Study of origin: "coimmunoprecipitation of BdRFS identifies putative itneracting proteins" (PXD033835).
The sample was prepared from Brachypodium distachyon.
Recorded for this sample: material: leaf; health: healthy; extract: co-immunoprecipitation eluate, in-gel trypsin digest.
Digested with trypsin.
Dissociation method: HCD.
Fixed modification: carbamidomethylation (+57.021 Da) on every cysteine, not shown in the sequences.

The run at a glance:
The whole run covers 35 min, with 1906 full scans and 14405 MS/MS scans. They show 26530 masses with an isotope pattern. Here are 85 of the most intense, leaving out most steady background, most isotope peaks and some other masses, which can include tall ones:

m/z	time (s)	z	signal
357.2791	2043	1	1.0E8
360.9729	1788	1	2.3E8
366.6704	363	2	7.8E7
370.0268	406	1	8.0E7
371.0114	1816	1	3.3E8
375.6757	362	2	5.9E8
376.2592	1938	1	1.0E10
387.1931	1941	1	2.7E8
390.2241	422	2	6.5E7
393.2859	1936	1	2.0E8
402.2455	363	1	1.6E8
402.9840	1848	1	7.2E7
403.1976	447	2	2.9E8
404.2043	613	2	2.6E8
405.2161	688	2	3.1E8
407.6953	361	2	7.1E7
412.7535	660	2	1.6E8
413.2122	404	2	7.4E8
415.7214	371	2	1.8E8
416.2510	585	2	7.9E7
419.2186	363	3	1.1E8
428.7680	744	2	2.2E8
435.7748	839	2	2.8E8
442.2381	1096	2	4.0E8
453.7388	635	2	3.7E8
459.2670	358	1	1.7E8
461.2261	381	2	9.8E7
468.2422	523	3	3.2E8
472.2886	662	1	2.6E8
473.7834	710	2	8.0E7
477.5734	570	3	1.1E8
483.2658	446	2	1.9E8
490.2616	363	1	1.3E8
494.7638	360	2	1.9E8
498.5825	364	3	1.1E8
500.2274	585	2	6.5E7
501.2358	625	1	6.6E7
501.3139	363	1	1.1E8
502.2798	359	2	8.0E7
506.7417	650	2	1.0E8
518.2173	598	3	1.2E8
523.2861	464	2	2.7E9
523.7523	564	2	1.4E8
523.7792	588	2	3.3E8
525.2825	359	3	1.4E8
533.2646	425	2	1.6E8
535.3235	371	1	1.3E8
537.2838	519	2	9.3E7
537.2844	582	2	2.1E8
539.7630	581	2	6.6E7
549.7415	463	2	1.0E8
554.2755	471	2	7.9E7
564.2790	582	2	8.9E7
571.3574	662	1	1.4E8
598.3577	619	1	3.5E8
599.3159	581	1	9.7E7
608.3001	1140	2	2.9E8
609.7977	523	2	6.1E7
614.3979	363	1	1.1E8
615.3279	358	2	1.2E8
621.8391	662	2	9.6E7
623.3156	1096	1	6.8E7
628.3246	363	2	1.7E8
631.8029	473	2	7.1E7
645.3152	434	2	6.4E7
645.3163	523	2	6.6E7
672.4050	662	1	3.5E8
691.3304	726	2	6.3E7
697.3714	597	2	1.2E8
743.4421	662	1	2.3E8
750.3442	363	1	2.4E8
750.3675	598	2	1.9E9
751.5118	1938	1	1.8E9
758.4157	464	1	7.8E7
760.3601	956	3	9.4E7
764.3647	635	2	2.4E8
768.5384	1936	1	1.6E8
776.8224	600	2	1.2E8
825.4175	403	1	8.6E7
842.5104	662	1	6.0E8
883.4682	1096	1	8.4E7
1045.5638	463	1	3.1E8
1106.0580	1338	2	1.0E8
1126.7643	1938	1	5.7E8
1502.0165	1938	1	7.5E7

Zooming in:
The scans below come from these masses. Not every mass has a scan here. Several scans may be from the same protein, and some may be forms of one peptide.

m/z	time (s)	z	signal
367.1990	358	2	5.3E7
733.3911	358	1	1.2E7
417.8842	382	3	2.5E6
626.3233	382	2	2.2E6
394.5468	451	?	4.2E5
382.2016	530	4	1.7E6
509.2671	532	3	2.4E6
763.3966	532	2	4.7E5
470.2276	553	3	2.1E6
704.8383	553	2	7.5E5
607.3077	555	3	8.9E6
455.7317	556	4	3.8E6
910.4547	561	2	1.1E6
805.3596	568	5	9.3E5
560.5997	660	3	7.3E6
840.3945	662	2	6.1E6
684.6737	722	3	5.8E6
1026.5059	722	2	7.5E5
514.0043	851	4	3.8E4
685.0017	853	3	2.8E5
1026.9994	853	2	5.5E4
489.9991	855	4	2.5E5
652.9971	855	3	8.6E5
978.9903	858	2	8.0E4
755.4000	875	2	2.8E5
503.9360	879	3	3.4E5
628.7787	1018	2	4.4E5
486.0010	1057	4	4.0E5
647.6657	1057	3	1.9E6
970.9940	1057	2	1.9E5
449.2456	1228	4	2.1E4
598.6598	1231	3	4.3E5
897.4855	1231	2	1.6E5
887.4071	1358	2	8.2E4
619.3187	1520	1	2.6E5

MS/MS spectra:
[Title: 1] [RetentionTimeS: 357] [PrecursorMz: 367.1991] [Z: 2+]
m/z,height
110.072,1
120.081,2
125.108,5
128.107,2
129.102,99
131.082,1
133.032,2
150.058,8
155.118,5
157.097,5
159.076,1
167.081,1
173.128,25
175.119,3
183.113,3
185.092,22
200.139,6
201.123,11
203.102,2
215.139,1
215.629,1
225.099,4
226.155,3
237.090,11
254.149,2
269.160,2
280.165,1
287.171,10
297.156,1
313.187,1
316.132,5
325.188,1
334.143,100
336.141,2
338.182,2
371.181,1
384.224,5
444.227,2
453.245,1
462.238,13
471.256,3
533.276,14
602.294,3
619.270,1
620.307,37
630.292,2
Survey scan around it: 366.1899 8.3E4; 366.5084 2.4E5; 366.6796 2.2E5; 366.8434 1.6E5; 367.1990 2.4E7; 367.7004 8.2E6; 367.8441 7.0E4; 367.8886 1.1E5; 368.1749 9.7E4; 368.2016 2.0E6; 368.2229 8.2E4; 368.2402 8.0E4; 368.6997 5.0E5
Peptide matches:
1. LSAKPSM: confident
Peak labels: 334.143 = y3, 620.307 = y6, 173.128 = a2, 185.092 = int(PS), 533.276 = y5, 462.238 = y4, 237.090 = y2, 201.123 = b2, 287.171 = int(SAK), 150.058 = y1, 200.139 = int(AK), 316.132 = y3-H2O, 384.224 = int(SAKP), 157.097 = int(PS-CO), 602.294 = y6-H2O, 226.155 = int(KP), 183.113 = b2-H2O, 444.227 = y4-H2O, 254.149 = b3-H2O, 269.160 = int(SAK-H2O), 131.082 = int(SA-CO), 159.076 = int(SA), 313.187 = int(KPS), 167.081 = int(PS-H2O)

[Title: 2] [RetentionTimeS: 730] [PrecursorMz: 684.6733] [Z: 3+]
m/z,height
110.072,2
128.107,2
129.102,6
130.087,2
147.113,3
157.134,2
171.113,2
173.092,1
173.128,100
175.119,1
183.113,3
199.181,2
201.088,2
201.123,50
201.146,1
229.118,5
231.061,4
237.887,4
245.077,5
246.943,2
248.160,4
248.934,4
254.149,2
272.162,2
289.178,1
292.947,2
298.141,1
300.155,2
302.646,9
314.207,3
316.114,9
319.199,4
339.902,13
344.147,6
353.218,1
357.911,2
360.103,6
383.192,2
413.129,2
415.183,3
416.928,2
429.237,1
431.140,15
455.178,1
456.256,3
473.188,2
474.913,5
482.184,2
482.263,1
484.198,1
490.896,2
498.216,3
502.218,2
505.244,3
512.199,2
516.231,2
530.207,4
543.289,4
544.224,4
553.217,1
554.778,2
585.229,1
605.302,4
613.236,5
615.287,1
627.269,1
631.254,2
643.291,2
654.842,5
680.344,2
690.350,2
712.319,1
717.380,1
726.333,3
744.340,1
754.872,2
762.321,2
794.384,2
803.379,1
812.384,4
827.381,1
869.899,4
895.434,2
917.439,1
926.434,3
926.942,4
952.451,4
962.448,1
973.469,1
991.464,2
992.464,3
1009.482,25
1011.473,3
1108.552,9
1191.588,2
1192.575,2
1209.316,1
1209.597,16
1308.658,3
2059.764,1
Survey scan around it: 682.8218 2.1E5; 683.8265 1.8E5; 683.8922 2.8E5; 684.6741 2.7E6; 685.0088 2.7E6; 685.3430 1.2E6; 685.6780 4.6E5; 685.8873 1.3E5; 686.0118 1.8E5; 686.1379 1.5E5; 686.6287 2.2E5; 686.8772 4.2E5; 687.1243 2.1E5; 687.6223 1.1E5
Peptide matches:
1. SLLDDEAVTVGGTNHSHATK: confident
Peak labels: 173.128 = a2, 201.123 = b2, 1009.482 = y10, 1209.597 = y12, 431.140 = int(DDEA), 1108.552 = y11, 316.114 = int(DEA), 360.103 = int(DDE), 344.147 = int(LDD), 129.102 = y1-H2O, 654.842 = y13^2, 229.118 = int(LD), 245.077 = int(DE), 319.199 = y3, 926.942 = y18^2 isotope, 605.302 = y12^2, 869.899 = y17^2, 952.451 = y9, 543.289 = y5, 231.061 = int(DD), 812.384 = y16^2, 248.160 = y2, 314.207 = b3, 183.113 = b2-H2O, 1308.658 = y13, 456.256 = y4, 926.434 = y18^2, 992.464 = y10-NH3, 505.244 = y10^2, 726.333 = b7-H2O, 147.113 = y1, 415.183 = int(DEAV), 991.464 = y10-H2O, 554.778 = y11^2, 300.155 = int(EAV), 201.088 = int(EA), 690.350 = y14^2, 754.872 = y15^2, 1192.575 = y12-NH3, 680.344 = y6, 272.162 = int(AVT), 110.072 = imm(H), 171.113 = int(AV), 254.149 = int(AVT-H2O), 473.188 = int(LDDE), 794.384 = y7, 1191.588 = y12-H2O, 130.087 = y1-NH3, 895.434 = y8, 803.379 = y16-H2O^2, 744.340 = b7, 173.092 = int(AT), 429.237 = b4, 917.439 = y18-H2O^2

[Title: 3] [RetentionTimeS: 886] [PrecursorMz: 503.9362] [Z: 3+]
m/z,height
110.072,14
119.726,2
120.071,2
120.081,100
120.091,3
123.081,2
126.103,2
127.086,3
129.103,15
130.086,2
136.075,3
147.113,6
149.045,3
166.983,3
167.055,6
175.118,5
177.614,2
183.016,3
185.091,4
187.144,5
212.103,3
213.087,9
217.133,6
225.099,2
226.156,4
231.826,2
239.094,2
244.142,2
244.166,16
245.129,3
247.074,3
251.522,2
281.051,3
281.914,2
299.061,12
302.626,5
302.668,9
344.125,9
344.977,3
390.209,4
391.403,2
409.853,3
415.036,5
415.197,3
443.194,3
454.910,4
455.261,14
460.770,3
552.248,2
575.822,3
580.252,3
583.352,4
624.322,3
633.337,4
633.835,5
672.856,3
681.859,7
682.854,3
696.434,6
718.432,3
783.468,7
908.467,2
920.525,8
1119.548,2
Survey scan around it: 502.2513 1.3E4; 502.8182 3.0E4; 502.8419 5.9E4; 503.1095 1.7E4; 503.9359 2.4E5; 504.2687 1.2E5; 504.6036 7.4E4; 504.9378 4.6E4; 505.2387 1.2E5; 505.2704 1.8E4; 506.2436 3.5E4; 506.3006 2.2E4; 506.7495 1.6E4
Peptide matches:
1. FPDMVHSLKPNPK: confident
Peak labels: 120.081 = imm(F), 244.166 = y2, 129.103 = y1-H2O, 110.072 = imm(H), 455.261 = y4, 344.125 = int(PDM), 213.087 = int(PD), 920.525 = y8, 783.468 = y7, 681.859 = y12^2, 217.133 = a2, 147.113 = y1, 696.434 = y6, 633.835 = y11^2 isotope, 633.337 = y11^2, 583.352 = y5, 226.156 = y2-H2O, 454.910 = y12^3, 185.091 = int(PD-CO), 443.194 = int(PDMV), 460.770 = y8^2, 575.822 = y10^2, 245.129 = b2, 672.856 = y12-H2O^2, 212.103 = int(PN), 580.252 = int(PDMVH), 247.074 = int(DM), 624.322 = y11-H2O^2, 130.086 = y1-NH3, 225.099 = int(HS)

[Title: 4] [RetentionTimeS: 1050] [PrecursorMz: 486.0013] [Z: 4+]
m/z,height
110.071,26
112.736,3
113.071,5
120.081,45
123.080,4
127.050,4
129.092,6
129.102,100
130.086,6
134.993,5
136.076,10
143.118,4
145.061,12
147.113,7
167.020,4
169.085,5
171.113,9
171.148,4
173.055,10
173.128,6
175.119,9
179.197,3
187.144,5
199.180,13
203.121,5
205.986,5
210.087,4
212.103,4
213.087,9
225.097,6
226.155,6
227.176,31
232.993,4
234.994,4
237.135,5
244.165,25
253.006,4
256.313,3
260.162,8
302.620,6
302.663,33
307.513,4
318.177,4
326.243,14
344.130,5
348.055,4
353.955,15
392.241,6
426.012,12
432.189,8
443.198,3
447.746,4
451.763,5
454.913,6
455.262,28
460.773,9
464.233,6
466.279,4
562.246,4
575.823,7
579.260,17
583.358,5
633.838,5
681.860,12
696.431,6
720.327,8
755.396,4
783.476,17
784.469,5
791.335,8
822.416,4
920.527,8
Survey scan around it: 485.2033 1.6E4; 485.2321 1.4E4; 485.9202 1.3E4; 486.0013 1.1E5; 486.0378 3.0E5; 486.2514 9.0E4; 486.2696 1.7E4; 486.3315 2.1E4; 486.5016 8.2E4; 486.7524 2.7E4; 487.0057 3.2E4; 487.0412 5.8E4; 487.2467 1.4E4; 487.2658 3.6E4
Against scan 3, this peptide measures about 431.19 Da heavier. The peaks in common include scan 3's y5, y6, y7, y8, y8^2, y10^2, y12^2 and y12^3.
Peptide matches:
1. DGMKFPDMVHSLKPNPK: confident
Peak labels: 129.102 = y1-H2O, 120.081 = imm(F), 455.262 = y4, 110.071 = imm(H), 244.165 = y2, 579.260 = b5, 783.476 = y7, 145.061 = a2, 681.860 = y12^2, 173.055 = b2, 460.773 = y8^2, 791.335 = b7, 432.189 = b4, 920.527 = y8, 575.823 = y10^2, 147.113 = y1, 464.233 = int(GMKF), 696.431 = y6, 130.086 = y1-NH3, 392.241 = y7^2, 454.913 = y12^3, 226.155 = y2-H2O, 344.130 = int(PDM), 583.358 = y5, 451.763 = y8-H2O^2, 466.279 = int(HSLK), 755.396 = y13^2, 307.513 = y8^3, 443.198 = int(PDMV)

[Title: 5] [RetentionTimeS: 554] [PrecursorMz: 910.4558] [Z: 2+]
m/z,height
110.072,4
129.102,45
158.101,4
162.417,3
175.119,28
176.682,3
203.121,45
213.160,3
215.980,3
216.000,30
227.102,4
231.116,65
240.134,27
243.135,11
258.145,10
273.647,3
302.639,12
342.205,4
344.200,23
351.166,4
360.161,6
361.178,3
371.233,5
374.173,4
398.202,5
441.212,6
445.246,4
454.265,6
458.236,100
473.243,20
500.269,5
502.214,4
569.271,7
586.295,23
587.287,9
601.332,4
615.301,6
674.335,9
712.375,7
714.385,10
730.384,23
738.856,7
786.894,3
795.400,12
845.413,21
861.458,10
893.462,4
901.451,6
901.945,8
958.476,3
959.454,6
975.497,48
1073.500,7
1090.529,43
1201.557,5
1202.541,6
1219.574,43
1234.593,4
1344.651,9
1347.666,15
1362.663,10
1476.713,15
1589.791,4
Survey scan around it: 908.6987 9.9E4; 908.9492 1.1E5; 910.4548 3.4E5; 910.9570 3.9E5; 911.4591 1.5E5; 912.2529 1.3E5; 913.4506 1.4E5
Peptide matches:
1. MVIEKEN(deam)NFKQPGER: confident
Peak labels: 458.236 = y4, 231.116 = b2, 975.497 = y8, 203.121 = a2, 1090.529 = y9, 1219.574 = y10, 175.119 = y1, 240.134 = int(EK-H2O), 344.200 = b3, 586.295 = y5, 730.384 = b6, 845.413 = b7, 473.243 = b4, 1476.713 = y12, 1347.666 = y11, 795.400 = y13^2, 243.135 = int(IE), 861.458 = y7, 1362.663 = b11, 714.385 = y6, 258.145 = int(EK), 1344.651 = b11-H2O, 674.335 = y11^2, 901.945 = precursor-NH3^2, 569.271 = y5-NH3, 1073.500 = y9-NH3, 712.375 = b6-H2O, 738.856 = y12^2, 901.451 = precursor-H2O^2, 959.454 = b8, 441.212 = y4-NH3, 1202.541 = y10-NH3, 1201.557 = y10-H2O, 500.269 = int(IEKE), 1589.791 = y13, 502.214 = int(EKEN(deam)), 445.246 = a4, 342.205 = int(VIE), 601.332 = b5, 958.476 = y8-NH3, 786.894 = y13-NH3^2, 213.160 = int(VI), 361.178 = y3

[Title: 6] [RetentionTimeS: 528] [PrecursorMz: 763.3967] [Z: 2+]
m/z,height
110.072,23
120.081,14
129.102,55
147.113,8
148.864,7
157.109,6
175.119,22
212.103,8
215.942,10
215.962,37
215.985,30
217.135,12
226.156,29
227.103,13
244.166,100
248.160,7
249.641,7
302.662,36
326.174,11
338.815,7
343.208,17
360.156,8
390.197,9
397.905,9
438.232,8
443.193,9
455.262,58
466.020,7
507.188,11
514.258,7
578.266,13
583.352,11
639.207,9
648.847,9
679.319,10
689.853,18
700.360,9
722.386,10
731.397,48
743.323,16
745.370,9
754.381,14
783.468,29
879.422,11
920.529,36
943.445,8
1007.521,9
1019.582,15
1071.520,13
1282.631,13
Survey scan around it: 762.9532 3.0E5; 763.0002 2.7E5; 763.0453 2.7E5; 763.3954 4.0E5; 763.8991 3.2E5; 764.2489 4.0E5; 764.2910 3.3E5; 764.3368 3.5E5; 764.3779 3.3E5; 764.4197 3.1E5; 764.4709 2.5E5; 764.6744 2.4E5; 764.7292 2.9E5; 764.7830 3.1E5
Against scan 3, this peptide measures about 15.99 Da heavier. The peaks in common include that scan's y1, y2, y4, y5, y7 and y8. Shifted by that mass, divided by the ion's charge: scan 3's y12^2 to 689.853.
Peptide matches:
1. FPDM(ox)VHSLKPNPK: confident
Peak labels: 244.166 = y2, 455.262 = y4, 129.102 = y1-H2O, 731.397 = precursor-CH4SO^2, 920.529 = y8, 226.156 = y2-H2O, 783.468 = y7, 110.072 = imm(H), 689.853 = y12^2, 743.323 = b6, 1019.582 = y9, 120.081 = imm(F), 754.381 = precursor-H2O^2, 1071.520 = b9, 1282.631 = b11, 217.135 = a2, 507.188 = b4, 583.352 = y5, 679.319 = b6-CH4SO, 443.193 = b4-CH4SO, 147.113 = y1, 438.232 = y4-NH3, 943.445 = b8, 212.103 = int(PN), 360.156 = b3

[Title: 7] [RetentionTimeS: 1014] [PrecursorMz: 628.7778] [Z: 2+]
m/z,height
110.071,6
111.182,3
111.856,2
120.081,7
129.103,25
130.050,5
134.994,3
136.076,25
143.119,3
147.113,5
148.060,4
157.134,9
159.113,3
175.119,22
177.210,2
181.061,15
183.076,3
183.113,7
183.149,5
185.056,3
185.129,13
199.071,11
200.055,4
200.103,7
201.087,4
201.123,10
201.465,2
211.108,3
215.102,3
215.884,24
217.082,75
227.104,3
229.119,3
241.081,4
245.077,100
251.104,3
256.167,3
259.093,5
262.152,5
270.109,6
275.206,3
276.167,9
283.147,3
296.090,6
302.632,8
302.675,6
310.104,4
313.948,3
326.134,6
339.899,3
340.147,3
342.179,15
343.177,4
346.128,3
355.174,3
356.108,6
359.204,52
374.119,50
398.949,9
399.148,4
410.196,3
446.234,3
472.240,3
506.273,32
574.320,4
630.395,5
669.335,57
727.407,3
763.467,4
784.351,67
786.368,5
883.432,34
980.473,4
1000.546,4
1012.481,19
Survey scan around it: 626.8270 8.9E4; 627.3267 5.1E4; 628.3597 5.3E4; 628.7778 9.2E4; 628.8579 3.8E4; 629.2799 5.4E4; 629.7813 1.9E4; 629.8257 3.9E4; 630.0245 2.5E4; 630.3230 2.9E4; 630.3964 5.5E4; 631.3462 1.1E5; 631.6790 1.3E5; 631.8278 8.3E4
Peptide matches:
1. DEEVDYFPSR: confident
Peak labels: 245.077 = b2, 217.082 = a2, 669.335 = y5, 359.204 = y3, 374.119 = b3, 883.432 = y7, 506.273 = y4, 136.076 = imm(Y), 175.119 = y1, 1012.481 = y8, 342.179 = y3-NH3, 201.123 = int(EV-CO), 120.081 = imm(F), 356.108 = b3-H2O, 262.152 = y2, 259.093 = int(EE), 241.081 = int(EE-H2O), 346.128 = a3, 229.119 = int(EV), 211.108 = int(EV-H2O), 215.102 = int(VD)

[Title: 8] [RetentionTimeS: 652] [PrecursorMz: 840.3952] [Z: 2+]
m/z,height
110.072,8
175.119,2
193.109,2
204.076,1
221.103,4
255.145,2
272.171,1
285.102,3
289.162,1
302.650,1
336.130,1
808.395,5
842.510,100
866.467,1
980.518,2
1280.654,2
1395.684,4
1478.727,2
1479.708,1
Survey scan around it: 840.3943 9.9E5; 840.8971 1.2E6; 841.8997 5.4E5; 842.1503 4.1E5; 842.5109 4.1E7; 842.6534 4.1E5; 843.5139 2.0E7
Peptide matches:
1. HM(ox)DGSGVNTYTLVNR: probable
Peak labels: 110.072 = imm(H), 808.395 = precursor-CH4SO^2, 1395.684 = y13, 221.103 = b2-CH4SO, 285.102 = b2, 1280.654 = y12, 175.119 = y1, 980.518 = y8, 1478.727 = y14-CH4SO, 336.130 = b3-CH4SO, 866.467 = y7, 289.162 = y2

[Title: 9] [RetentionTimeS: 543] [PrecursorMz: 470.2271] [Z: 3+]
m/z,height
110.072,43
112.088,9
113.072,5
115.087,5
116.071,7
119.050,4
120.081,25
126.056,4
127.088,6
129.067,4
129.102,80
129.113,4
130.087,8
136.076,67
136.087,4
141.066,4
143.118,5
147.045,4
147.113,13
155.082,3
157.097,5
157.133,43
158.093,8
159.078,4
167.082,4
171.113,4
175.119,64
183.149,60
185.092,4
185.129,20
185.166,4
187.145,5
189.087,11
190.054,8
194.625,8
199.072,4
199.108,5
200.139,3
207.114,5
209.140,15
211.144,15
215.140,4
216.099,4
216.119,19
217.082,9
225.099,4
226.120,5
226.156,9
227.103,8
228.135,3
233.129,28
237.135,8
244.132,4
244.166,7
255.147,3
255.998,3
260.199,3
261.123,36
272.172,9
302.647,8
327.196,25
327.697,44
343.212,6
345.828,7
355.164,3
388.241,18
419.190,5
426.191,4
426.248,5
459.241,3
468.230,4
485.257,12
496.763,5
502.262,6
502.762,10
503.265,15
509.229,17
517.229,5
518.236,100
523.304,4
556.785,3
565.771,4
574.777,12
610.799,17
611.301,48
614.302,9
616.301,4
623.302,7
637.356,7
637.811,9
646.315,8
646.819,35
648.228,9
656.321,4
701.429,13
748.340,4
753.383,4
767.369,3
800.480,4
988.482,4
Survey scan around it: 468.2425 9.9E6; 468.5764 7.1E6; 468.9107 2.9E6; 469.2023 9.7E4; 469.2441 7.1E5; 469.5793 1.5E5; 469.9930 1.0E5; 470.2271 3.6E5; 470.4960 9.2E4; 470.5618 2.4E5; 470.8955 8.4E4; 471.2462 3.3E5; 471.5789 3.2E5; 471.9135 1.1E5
Peptide matches:
1. YPIPSSTCN(deam)GRR: confident
Peak labels: 518.236 = y9^2, 136.076 = imm(Y), 175.119 = y1, 261.123 = b2, 233.129 = a2, 388.241 = y3, 509.229 = y9-H2O^2, 503.265 = y4, 574.777 = y10^2, 485.257 = y4-H2O, 112.088 = imm(R-NH3), 648.228 = int(PSSTCN(deam)), 614.302 = y11-H2O^2, 158.093 = y1-NH3, 194.625 = y3^2, 623.302 = y11^2, 345.828 = y9^3, 129.113 = imm(R), 426.191 = y7^2, 565.771 = y10-H2O^2

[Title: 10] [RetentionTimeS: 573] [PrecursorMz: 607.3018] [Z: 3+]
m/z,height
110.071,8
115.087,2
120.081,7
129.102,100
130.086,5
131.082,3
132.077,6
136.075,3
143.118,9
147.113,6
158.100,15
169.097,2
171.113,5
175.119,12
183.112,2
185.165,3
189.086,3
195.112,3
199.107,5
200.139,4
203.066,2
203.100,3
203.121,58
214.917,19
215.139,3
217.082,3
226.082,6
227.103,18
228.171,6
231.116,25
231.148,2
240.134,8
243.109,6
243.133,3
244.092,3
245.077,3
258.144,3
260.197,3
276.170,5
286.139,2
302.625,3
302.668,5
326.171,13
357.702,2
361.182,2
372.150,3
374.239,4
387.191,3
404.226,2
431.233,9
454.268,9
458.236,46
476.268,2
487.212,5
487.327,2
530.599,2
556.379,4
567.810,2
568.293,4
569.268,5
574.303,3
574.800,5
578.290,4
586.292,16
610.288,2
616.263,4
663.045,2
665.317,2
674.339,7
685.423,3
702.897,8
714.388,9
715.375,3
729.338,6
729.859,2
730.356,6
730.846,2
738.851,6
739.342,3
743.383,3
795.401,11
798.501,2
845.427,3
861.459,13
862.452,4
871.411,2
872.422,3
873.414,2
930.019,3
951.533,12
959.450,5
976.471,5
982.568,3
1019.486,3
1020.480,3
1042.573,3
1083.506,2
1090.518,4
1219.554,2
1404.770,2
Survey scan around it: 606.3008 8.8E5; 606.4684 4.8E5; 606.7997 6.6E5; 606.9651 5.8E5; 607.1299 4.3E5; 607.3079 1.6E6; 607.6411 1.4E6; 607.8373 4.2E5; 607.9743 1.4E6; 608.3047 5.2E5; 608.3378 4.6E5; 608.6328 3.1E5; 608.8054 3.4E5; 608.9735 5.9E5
Same neutral mass as scan 5, in a different charge state and at about the same time. A modification may sit on another residue here, which would move the fragments between the two sites. The peaks in common include that scan's y5, y6, y7, y9, y10, y11^2, y12^2 and y13^2.
Peptide matches:
1. MVIEKENN(deam)FKQPGER: probable
Peak labels: 203.121 = a2, 458.236 = y4, 231.116 = b2, 586.292 = y5, 861.459 = y7, 175.119 = y1, 795.401 = y13^2, 431.233 = y7^2, 714.388 = y6, 674.339 = y11^2, 120.081 = imm(F), 730.356 = b12^2, 738.851 = y12^2, 976.471 = y8, 487.212 = int(KENN(deam)), 959.450 = b8, 569.268 = y5-NH3, 1090.518 = y9, 568.293 = y5-H2O, 1219.554 = y10, 357.702 = y6^2, 729.859 = y12-H2O^2, 404.226 = int(FKQ), 361.182 = y3, 530.599 = y13^3, 610.288 = y10^2

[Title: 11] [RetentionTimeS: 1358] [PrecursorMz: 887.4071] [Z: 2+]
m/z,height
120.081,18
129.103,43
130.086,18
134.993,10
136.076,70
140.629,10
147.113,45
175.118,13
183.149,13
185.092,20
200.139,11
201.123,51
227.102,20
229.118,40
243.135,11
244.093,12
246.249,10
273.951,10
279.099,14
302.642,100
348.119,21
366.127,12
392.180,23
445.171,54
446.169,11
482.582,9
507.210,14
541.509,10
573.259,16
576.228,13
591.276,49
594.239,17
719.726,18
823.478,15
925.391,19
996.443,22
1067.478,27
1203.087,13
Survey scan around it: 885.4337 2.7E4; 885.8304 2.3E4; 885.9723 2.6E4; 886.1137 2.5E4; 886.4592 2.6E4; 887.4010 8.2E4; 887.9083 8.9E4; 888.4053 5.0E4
Peptide matches:
1. DLYDSIAAGNYPEW(diox)K: probable
Peak labels: 136.076 = imm(Y), 445.171 = int(PEW(diox)), 201.123 = a2, 591.276 = y4, 147.113 = y1, 129.103 = y1-H2O, 229.118 = b2, 1067.478 = y9, 392.180 = b3, 996.443 = y8, 348.119 = int(EW(diox)), 227.102 = int(PE), 130.086 = y1-NH3, 594.239 = b5, 573.259 = y4-H2O, 279.099 = int(YD), 507.210 = b4, 576.228 = b5-H2O, 366.127 = int(YDS)

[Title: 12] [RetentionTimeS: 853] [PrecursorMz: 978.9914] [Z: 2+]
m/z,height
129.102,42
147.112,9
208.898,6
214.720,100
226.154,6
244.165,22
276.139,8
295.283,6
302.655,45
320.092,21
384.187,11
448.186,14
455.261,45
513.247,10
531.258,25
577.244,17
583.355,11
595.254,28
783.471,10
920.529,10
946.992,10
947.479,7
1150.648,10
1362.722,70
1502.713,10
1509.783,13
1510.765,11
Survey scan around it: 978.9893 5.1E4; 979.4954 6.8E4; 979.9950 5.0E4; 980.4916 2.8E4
Against scan 4, this peptide measures about 15.99 Da heavier. Shared peaks include that scan's y1, y2, y4, y5, y7 and y8. Shifted by that mass: scan 4's b4 to 448.186, b5 to 595.254.
Peptide matches:
1. DGM(ox)KFPDMVHSLKPNPK: confident
Peak labels: 1362.722 = y12, 455.261 = y4, 129.102 = y1-H2O, 595.254 = b5, 531.258 = b5-CH4SO, 244.165 = y2, 320.092 = b3, 577.244 = b5-H2O, 448.186 = b4, 1509.783 = y13, 384.187 = b4-CH4SO, 583.355 = y5, 920.529 = y8, 946.992 = precursor-CH4SO^2, 1150.648 = y10, 1502.713 = b13, 783.471 = y7, 147.112 = y1, 276.139 = int(M(ox)K), 226.154 = y2-H2O

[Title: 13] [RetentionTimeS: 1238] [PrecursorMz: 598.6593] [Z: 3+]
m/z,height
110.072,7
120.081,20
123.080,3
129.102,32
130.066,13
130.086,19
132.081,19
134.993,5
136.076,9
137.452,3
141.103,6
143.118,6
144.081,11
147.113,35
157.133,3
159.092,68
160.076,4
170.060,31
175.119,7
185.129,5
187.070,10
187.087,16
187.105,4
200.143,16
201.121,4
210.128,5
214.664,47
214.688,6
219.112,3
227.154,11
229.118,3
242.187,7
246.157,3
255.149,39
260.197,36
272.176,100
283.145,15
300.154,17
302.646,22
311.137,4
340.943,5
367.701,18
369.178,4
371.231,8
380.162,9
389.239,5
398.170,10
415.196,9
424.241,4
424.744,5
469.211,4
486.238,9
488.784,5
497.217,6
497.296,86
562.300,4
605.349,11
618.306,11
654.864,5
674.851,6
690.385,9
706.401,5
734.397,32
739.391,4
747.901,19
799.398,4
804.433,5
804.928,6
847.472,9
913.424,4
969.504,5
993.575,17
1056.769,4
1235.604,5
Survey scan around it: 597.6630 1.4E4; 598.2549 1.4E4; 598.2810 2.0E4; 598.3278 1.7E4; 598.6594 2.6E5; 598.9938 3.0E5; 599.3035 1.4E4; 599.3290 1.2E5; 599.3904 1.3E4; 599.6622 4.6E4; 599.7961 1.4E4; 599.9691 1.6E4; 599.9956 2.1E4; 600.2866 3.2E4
Peptide matches:
1. WIDALSDPRLTHEIK: confident
Peak labels: 272.176 = a2, 497.296 = y8^2, 159.092 = imm(W), 260.197 = y2, 147.113 = y1, 734.397 = int(PRLTHE), 129.102 = y1-H2O, 747.901 = y13^2, 130.086 = y1-NH3, 993.575 = y8, 300.154 = int(IDA), 605.349 = int(PRLTH), 187.070 = int(DA), 415.196 = b3, 486.238 = b4, 690.385 = y12^2, 371.231 = y3-H2O, 242.187 = y2-H2O, 110.072 = imm(H), 804.928 = y14^2 isotope, 804.433 = y14^2, 488.784 = y8-NH3^2, 389.239 = y3, 185.129 = int(AL), 654.864 = y11^2, 739.391 = y13-NH3^2, 201.121 = int(LS), 229.118 = int(ID), 157.133 = int(AL-CO)

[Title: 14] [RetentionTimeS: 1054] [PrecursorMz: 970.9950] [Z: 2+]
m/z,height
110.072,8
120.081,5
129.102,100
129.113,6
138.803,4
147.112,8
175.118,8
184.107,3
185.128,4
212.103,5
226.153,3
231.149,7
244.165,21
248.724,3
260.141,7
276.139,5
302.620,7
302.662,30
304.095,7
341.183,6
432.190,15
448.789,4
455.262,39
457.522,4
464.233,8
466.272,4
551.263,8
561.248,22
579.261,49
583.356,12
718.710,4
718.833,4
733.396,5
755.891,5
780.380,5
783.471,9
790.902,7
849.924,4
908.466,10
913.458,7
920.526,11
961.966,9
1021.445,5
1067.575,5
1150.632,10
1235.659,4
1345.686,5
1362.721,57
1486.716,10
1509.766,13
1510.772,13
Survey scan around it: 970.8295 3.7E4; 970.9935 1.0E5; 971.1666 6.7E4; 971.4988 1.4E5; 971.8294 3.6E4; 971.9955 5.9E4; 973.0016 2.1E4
The same neutral mass as scan 4, at another charge and at about the same time. Shared peaks include scan 4's b4, b5, y1, y2, y4, y5, y7 and y8.
Peptide matches:
1. DGMKFPDMVHSLKPNPK: confident
Peak labels: 129.102 = y1-H2O, 1362.721 = y12, 579.261 = b5, 455.262 = y4, 561.248 = b5-H2O, 244.165 = y2, 432.190 = b4, 583.356 = y5, 920.526 = y8, 1150.632 = y10, 1486.716 = b13, 783.471 = y7, 551.263 = a5, 147.112 = y1, 464.233 = int(GMKF), 110.072 = imm(H), 260.141 = int(MK), 304.095 = b3, 341.183 = y3-NH3, 1021.445 = b9, 1345.686 = y12-NH3, 120.081 = imm(F), 212.103 = int(PN), 226.153 = y2-H2O, 184.107 = int(PN-CO)

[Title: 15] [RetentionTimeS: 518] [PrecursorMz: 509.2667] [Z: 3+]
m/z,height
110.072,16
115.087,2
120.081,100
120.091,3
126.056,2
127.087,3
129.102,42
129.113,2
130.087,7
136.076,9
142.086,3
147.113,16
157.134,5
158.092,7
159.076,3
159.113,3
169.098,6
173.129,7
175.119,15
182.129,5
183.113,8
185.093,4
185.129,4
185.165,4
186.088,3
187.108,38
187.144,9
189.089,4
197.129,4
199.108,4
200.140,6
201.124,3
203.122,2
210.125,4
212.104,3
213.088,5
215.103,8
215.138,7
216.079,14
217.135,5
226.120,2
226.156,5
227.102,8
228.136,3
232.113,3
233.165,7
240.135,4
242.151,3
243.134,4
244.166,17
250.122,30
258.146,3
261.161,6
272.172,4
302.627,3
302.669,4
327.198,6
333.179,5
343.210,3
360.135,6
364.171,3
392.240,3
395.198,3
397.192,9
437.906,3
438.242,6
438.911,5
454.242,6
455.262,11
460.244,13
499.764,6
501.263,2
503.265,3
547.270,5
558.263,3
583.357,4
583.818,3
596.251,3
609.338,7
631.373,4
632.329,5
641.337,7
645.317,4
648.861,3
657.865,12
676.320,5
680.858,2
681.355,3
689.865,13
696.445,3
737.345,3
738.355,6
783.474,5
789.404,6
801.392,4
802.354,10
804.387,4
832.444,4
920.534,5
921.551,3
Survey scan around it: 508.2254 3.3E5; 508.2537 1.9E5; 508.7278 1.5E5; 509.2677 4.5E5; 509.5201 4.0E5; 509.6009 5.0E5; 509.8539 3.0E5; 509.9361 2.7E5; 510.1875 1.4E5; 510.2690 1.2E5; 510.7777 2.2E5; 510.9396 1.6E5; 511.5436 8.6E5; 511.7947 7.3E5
The same neutral mass as scan 6, at another charge and at about the same time. The peaks in common include scan 6's y1, y2, y4, y5, y7, y8 and y12^2.
Peptide matches:
1. FPDM(ox)VHSLKPNPK: confident
Peak labels: 120.081 = imm(F), 129.102 = y1-H2O, 244.166 = y2, 147.113 = y1, 110.072 = imm(H), 689.865 = y12^2, 460.244 = y12^3, 657.865 = y12-CH4SO^2, 455.262 = y4, 641.337 = y11^2, 130.087 = y1-NH3, 609.338 = y11-CH4SO^2, 438.242 = y4-NH3, 217.135 = a2, 226.156 = y2-H2O, 783.474 = y7, 920.534 = y8, 632.329 = y11-H2O^2, 583.357 = y5, 503.265 = precursor-H2O^3, 696.445 = y6, 681.355 = y12-NH3^2, 596.251 = int(PDM(ox)VH), 392.240 = y7^2, 228.136 = y4^2, 583.818 = y10^2, 680.858 = y12-H2O^2

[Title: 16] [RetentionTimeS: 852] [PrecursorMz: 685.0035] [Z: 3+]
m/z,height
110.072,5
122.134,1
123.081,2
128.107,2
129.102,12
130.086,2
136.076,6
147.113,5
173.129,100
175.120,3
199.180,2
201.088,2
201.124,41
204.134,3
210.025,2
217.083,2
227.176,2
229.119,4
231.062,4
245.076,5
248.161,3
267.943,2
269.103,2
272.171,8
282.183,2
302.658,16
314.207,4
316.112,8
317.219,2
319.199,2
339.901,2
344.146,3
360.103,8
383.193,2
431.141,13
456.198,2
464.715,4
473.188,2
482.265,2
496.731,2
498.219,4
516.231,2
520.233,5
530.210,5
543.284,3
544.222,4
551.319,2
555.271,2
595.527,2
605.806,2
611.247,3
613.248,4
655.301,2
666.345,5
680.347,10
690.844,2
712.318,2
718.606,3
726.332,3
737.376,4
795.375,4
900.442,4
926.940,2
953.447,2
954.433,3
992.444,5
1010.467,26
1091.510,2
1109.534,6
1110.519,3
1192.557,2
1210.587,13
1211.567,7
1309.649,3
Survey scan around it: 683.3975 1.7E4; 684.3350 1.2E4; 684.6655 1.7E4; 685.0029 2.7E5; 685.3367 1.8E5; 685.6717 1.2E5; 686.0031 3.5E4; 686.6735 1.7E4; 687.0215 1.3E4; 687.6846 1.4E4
Relative to scan 2, this peptide measures about 0.99 Da heavier. Shared peaks include scan 2's b2, b3, y1, y2, y3, y5 and y6. Shifted by that mass, divided by the ion's charge: scan 2's y7 to 795.375, y9 to 953.447, y10 to 1010.467, y11 to 1109.534, y11^2 to 555.271.
Peptide matches:
1. SLLDDEAVTVGGTN(deam)HSHATK: confident
Peak labels: 173.129 = a2, 201.124 = b2, 1010.467 = y10, 1210.587 = y12, 431.141 = int(DDEA), 129.102 = y1-H2O, 680.347 = y6, 316.112 = int(DEA), 360.103 = int(DDE), 1109.534 = y11, 110.072 = imm(H), 147.113 = y1, 245.076 = int(DE), 229.119 = int(LD), 795.375 = y7, 314.207 = b3, 231.062 = int(DD), 543.284 = y5, 726.332 = b7-H2O, 1309.649 = y13, 344.146 = int(LDD), 248.161 = y2, 690.844 = y14^2, 655.301 = b6-H2O, 473.188 = int(LDDE), 496.731 = y10-H2O^2, 926.940 = y18^2, 201.088 = int(EA), 953.447 = y9, 555.271 = y11^2, 319.199 = y3, 217.083 = int(TN(deam)), 130.086 = y1-NH3, 227.176 = int(LL), 199.180 = int(LL-CO)

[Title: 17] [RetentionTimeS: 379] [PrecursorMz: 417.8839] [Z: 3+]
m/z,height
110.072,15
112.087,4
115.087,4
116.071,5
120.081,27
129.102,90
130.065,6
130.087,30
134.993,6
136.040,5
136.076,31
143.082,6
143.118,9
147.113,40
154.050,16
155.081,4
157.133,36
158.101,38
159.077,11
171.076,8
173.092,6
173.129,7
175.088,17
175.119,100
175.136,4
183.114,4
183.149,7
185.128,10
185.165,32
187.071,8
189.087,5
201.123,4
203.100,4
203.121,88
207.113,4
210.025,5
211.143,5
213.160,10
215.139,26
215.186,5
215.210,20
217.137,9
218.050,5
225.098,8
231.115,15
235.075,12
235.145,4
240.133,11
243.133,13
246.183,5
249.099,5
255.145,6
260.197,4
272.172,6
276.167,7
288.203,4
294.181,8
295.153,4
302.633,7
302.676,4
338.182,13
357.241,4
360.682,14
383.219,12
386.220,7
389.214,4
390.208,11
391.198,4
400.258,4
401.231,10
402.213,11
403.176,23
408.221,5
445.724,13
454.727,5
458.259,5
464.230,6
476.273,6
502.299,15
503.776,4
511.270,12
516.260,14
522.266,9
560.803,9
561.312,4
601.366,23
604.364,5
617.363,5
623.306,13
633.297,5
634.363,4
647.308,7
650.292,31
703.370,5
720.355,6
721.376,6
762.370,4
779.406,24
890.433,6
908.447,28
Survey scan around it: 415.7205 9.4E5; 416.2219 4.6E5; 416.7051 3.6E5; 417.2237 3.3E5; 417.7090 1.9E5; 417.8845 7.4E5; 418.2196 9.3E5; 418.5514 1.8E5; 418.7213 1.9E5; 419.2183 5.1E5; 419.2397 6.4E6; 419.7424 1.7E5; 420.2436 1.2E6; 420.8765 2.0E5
Against scan 10, the neutral mass is about 568.25 Da lighter. Recurring here: that scan's b2. Moved by the same mass, divided by the ion's charge: scan 10's y8 to 408.221 (y3 here), y9 to 522.266 (y4 here), y11^2 to 390.208 (y6^2 here), y12^2 to 454.727 (y7^2 here), y13^2 to 511.270 (y8^2 here).
Peptide matches:
1. MVIEKENNFK: confident
Peak labels: 129.102 = y1-H2O, 203.121 = a2, 147.113 = y1, 130.087 = y1-NH3, 908.447 = y7, 120.081 = imm(F), 779.406 = y6, 231.115 = b2, 445.724 = y7-H2O^2, 511.270 = y8^2, 390.208 = y6^2, 522.266 = y4, 560.803 = y9^2, 294.181 = y2, 890.433 = y7-H2O, 633.297 = y5-H2O, 408.221 = y3, 454.727 = y7^2, 762.370 = y6-NH3, 391.198 = y3-NH3

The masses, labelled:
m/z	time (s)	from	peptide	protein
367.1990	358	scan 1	LSAKPSM	Catalase (I1HA44)
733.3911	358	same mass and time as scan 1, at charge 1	LSAKPSM	Catalase (I1HA44)
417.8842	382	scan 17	MVIEKENNFK	Catalase (I1HA44)
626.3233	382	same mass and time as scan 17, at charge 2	MVIEKENNFK	Catalase (I1HA44)
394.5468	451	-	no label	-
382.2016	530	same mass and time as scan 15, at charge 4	FPDM(ox)VHSLKPNPK	Catalase (I1HA44)
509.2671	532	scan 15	FPDM(ox)VHSLKPNPK	Catalase (I1HA44)
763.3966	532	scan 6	FPDM(ox)VHSLKPNPK	Catalase (I1HA44)
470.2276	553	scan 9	YPIPSSTCN(deam)GRR	Catalase (I1HA44)
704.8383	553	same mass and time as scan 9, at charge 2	YPIPSSTCN(deam)GRR	Catalase (I1HA44)
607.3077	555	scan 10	MVIEKENN(deam)FKQPGER	Catalase (I1HA44)
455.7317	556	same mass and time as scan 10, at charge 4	MVIEKENN(deam)FKQPGER	Catalase (I1HA44)
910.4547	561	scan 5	MVIEKEN(deam)NFKQPGER	Catalase (I1HA44)
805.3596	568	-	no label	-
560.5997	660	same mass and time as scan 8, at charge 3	HM(ox)DGSGVNTYTLVNR	Catalase (I1HA44)
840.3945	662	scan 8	HM(ox)DGSGVNTYTLVNR	Catalase (I1HA44)
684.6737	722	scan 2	SLLDDEAVTVGGTNHSHATK	Catalase (I1HA44)
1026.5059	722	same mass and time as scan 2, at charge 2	SLLDDEAVTVGGTNHSHATK	Catalase (I1HA44)
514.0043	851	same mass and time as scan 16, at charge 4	SLLDDEAVTVGGTN(deam)HSHATK	Catalase (I1HA44)
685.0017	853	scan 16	SLLDDEAVTVGGTN(deam)HSHATK	Catalase (I1HA44)
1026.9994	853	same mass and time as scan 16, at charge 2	SLLDDEAVTVGGTN(deam)HSHATK	Catalase (I1HA44)
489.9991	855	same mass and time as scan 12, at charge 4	DGM(ox)KFPDMVHSLKPNPK	Catalase (I1HA44)
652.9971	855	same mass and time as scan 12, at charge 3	DGM(ox)KFPDMVHSLKPNPK	Catalase (I1HA44)
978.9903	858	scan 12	DGM(ox)KFPDMVHSLKPNPK	Catalase (I1HA44)
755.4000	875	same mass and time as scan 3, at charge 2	FPDMVHSLKPNPK	Catalase (I1HA44)
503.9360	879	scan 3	FPDMVHSLKPNPK	Catalase (I1HA44)
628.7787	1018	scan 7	DEEVDYFPSR	Catalase (I1HA44)
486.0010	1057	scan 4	DGMKFPDMVHSLKPNPK	Catalase (I1HA44)
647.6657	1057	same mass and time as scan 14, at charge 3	DGMKFPDMVHSLKPNPK	Catalase (I1HA44)
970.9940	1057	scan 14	DGMKFPDMVHSLKPNPK	Catalase (I1HA44)
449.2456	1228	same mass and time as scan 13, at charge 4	WIDALSDPRLTHEIK	Catalase (I1HA44)
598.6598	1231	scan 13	WIDALSDPRLTHEIK	Catalase (I1HA44)
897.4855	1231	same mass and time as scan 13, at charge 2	WIDALSDPRLTHEIK	Catalase (I1HA44)
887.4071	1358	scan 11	DLYDSIAAGNYPEW(diox)K	Catalase (I1HA44)
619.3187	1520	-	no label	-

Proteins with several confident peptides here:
- Scans 1, 2, 3, 4, 5, 6, 7, 8, 9, 10, 11, 12, 13, 14, 15, 16 and 17: 11 peptides of Catalase (LOC100826491, I1HA44). These scans cover residues 147-163, 201-215, 234-268, 387-396, 406-417, 420-434, 450-464 and 486-492 of its 492 residues.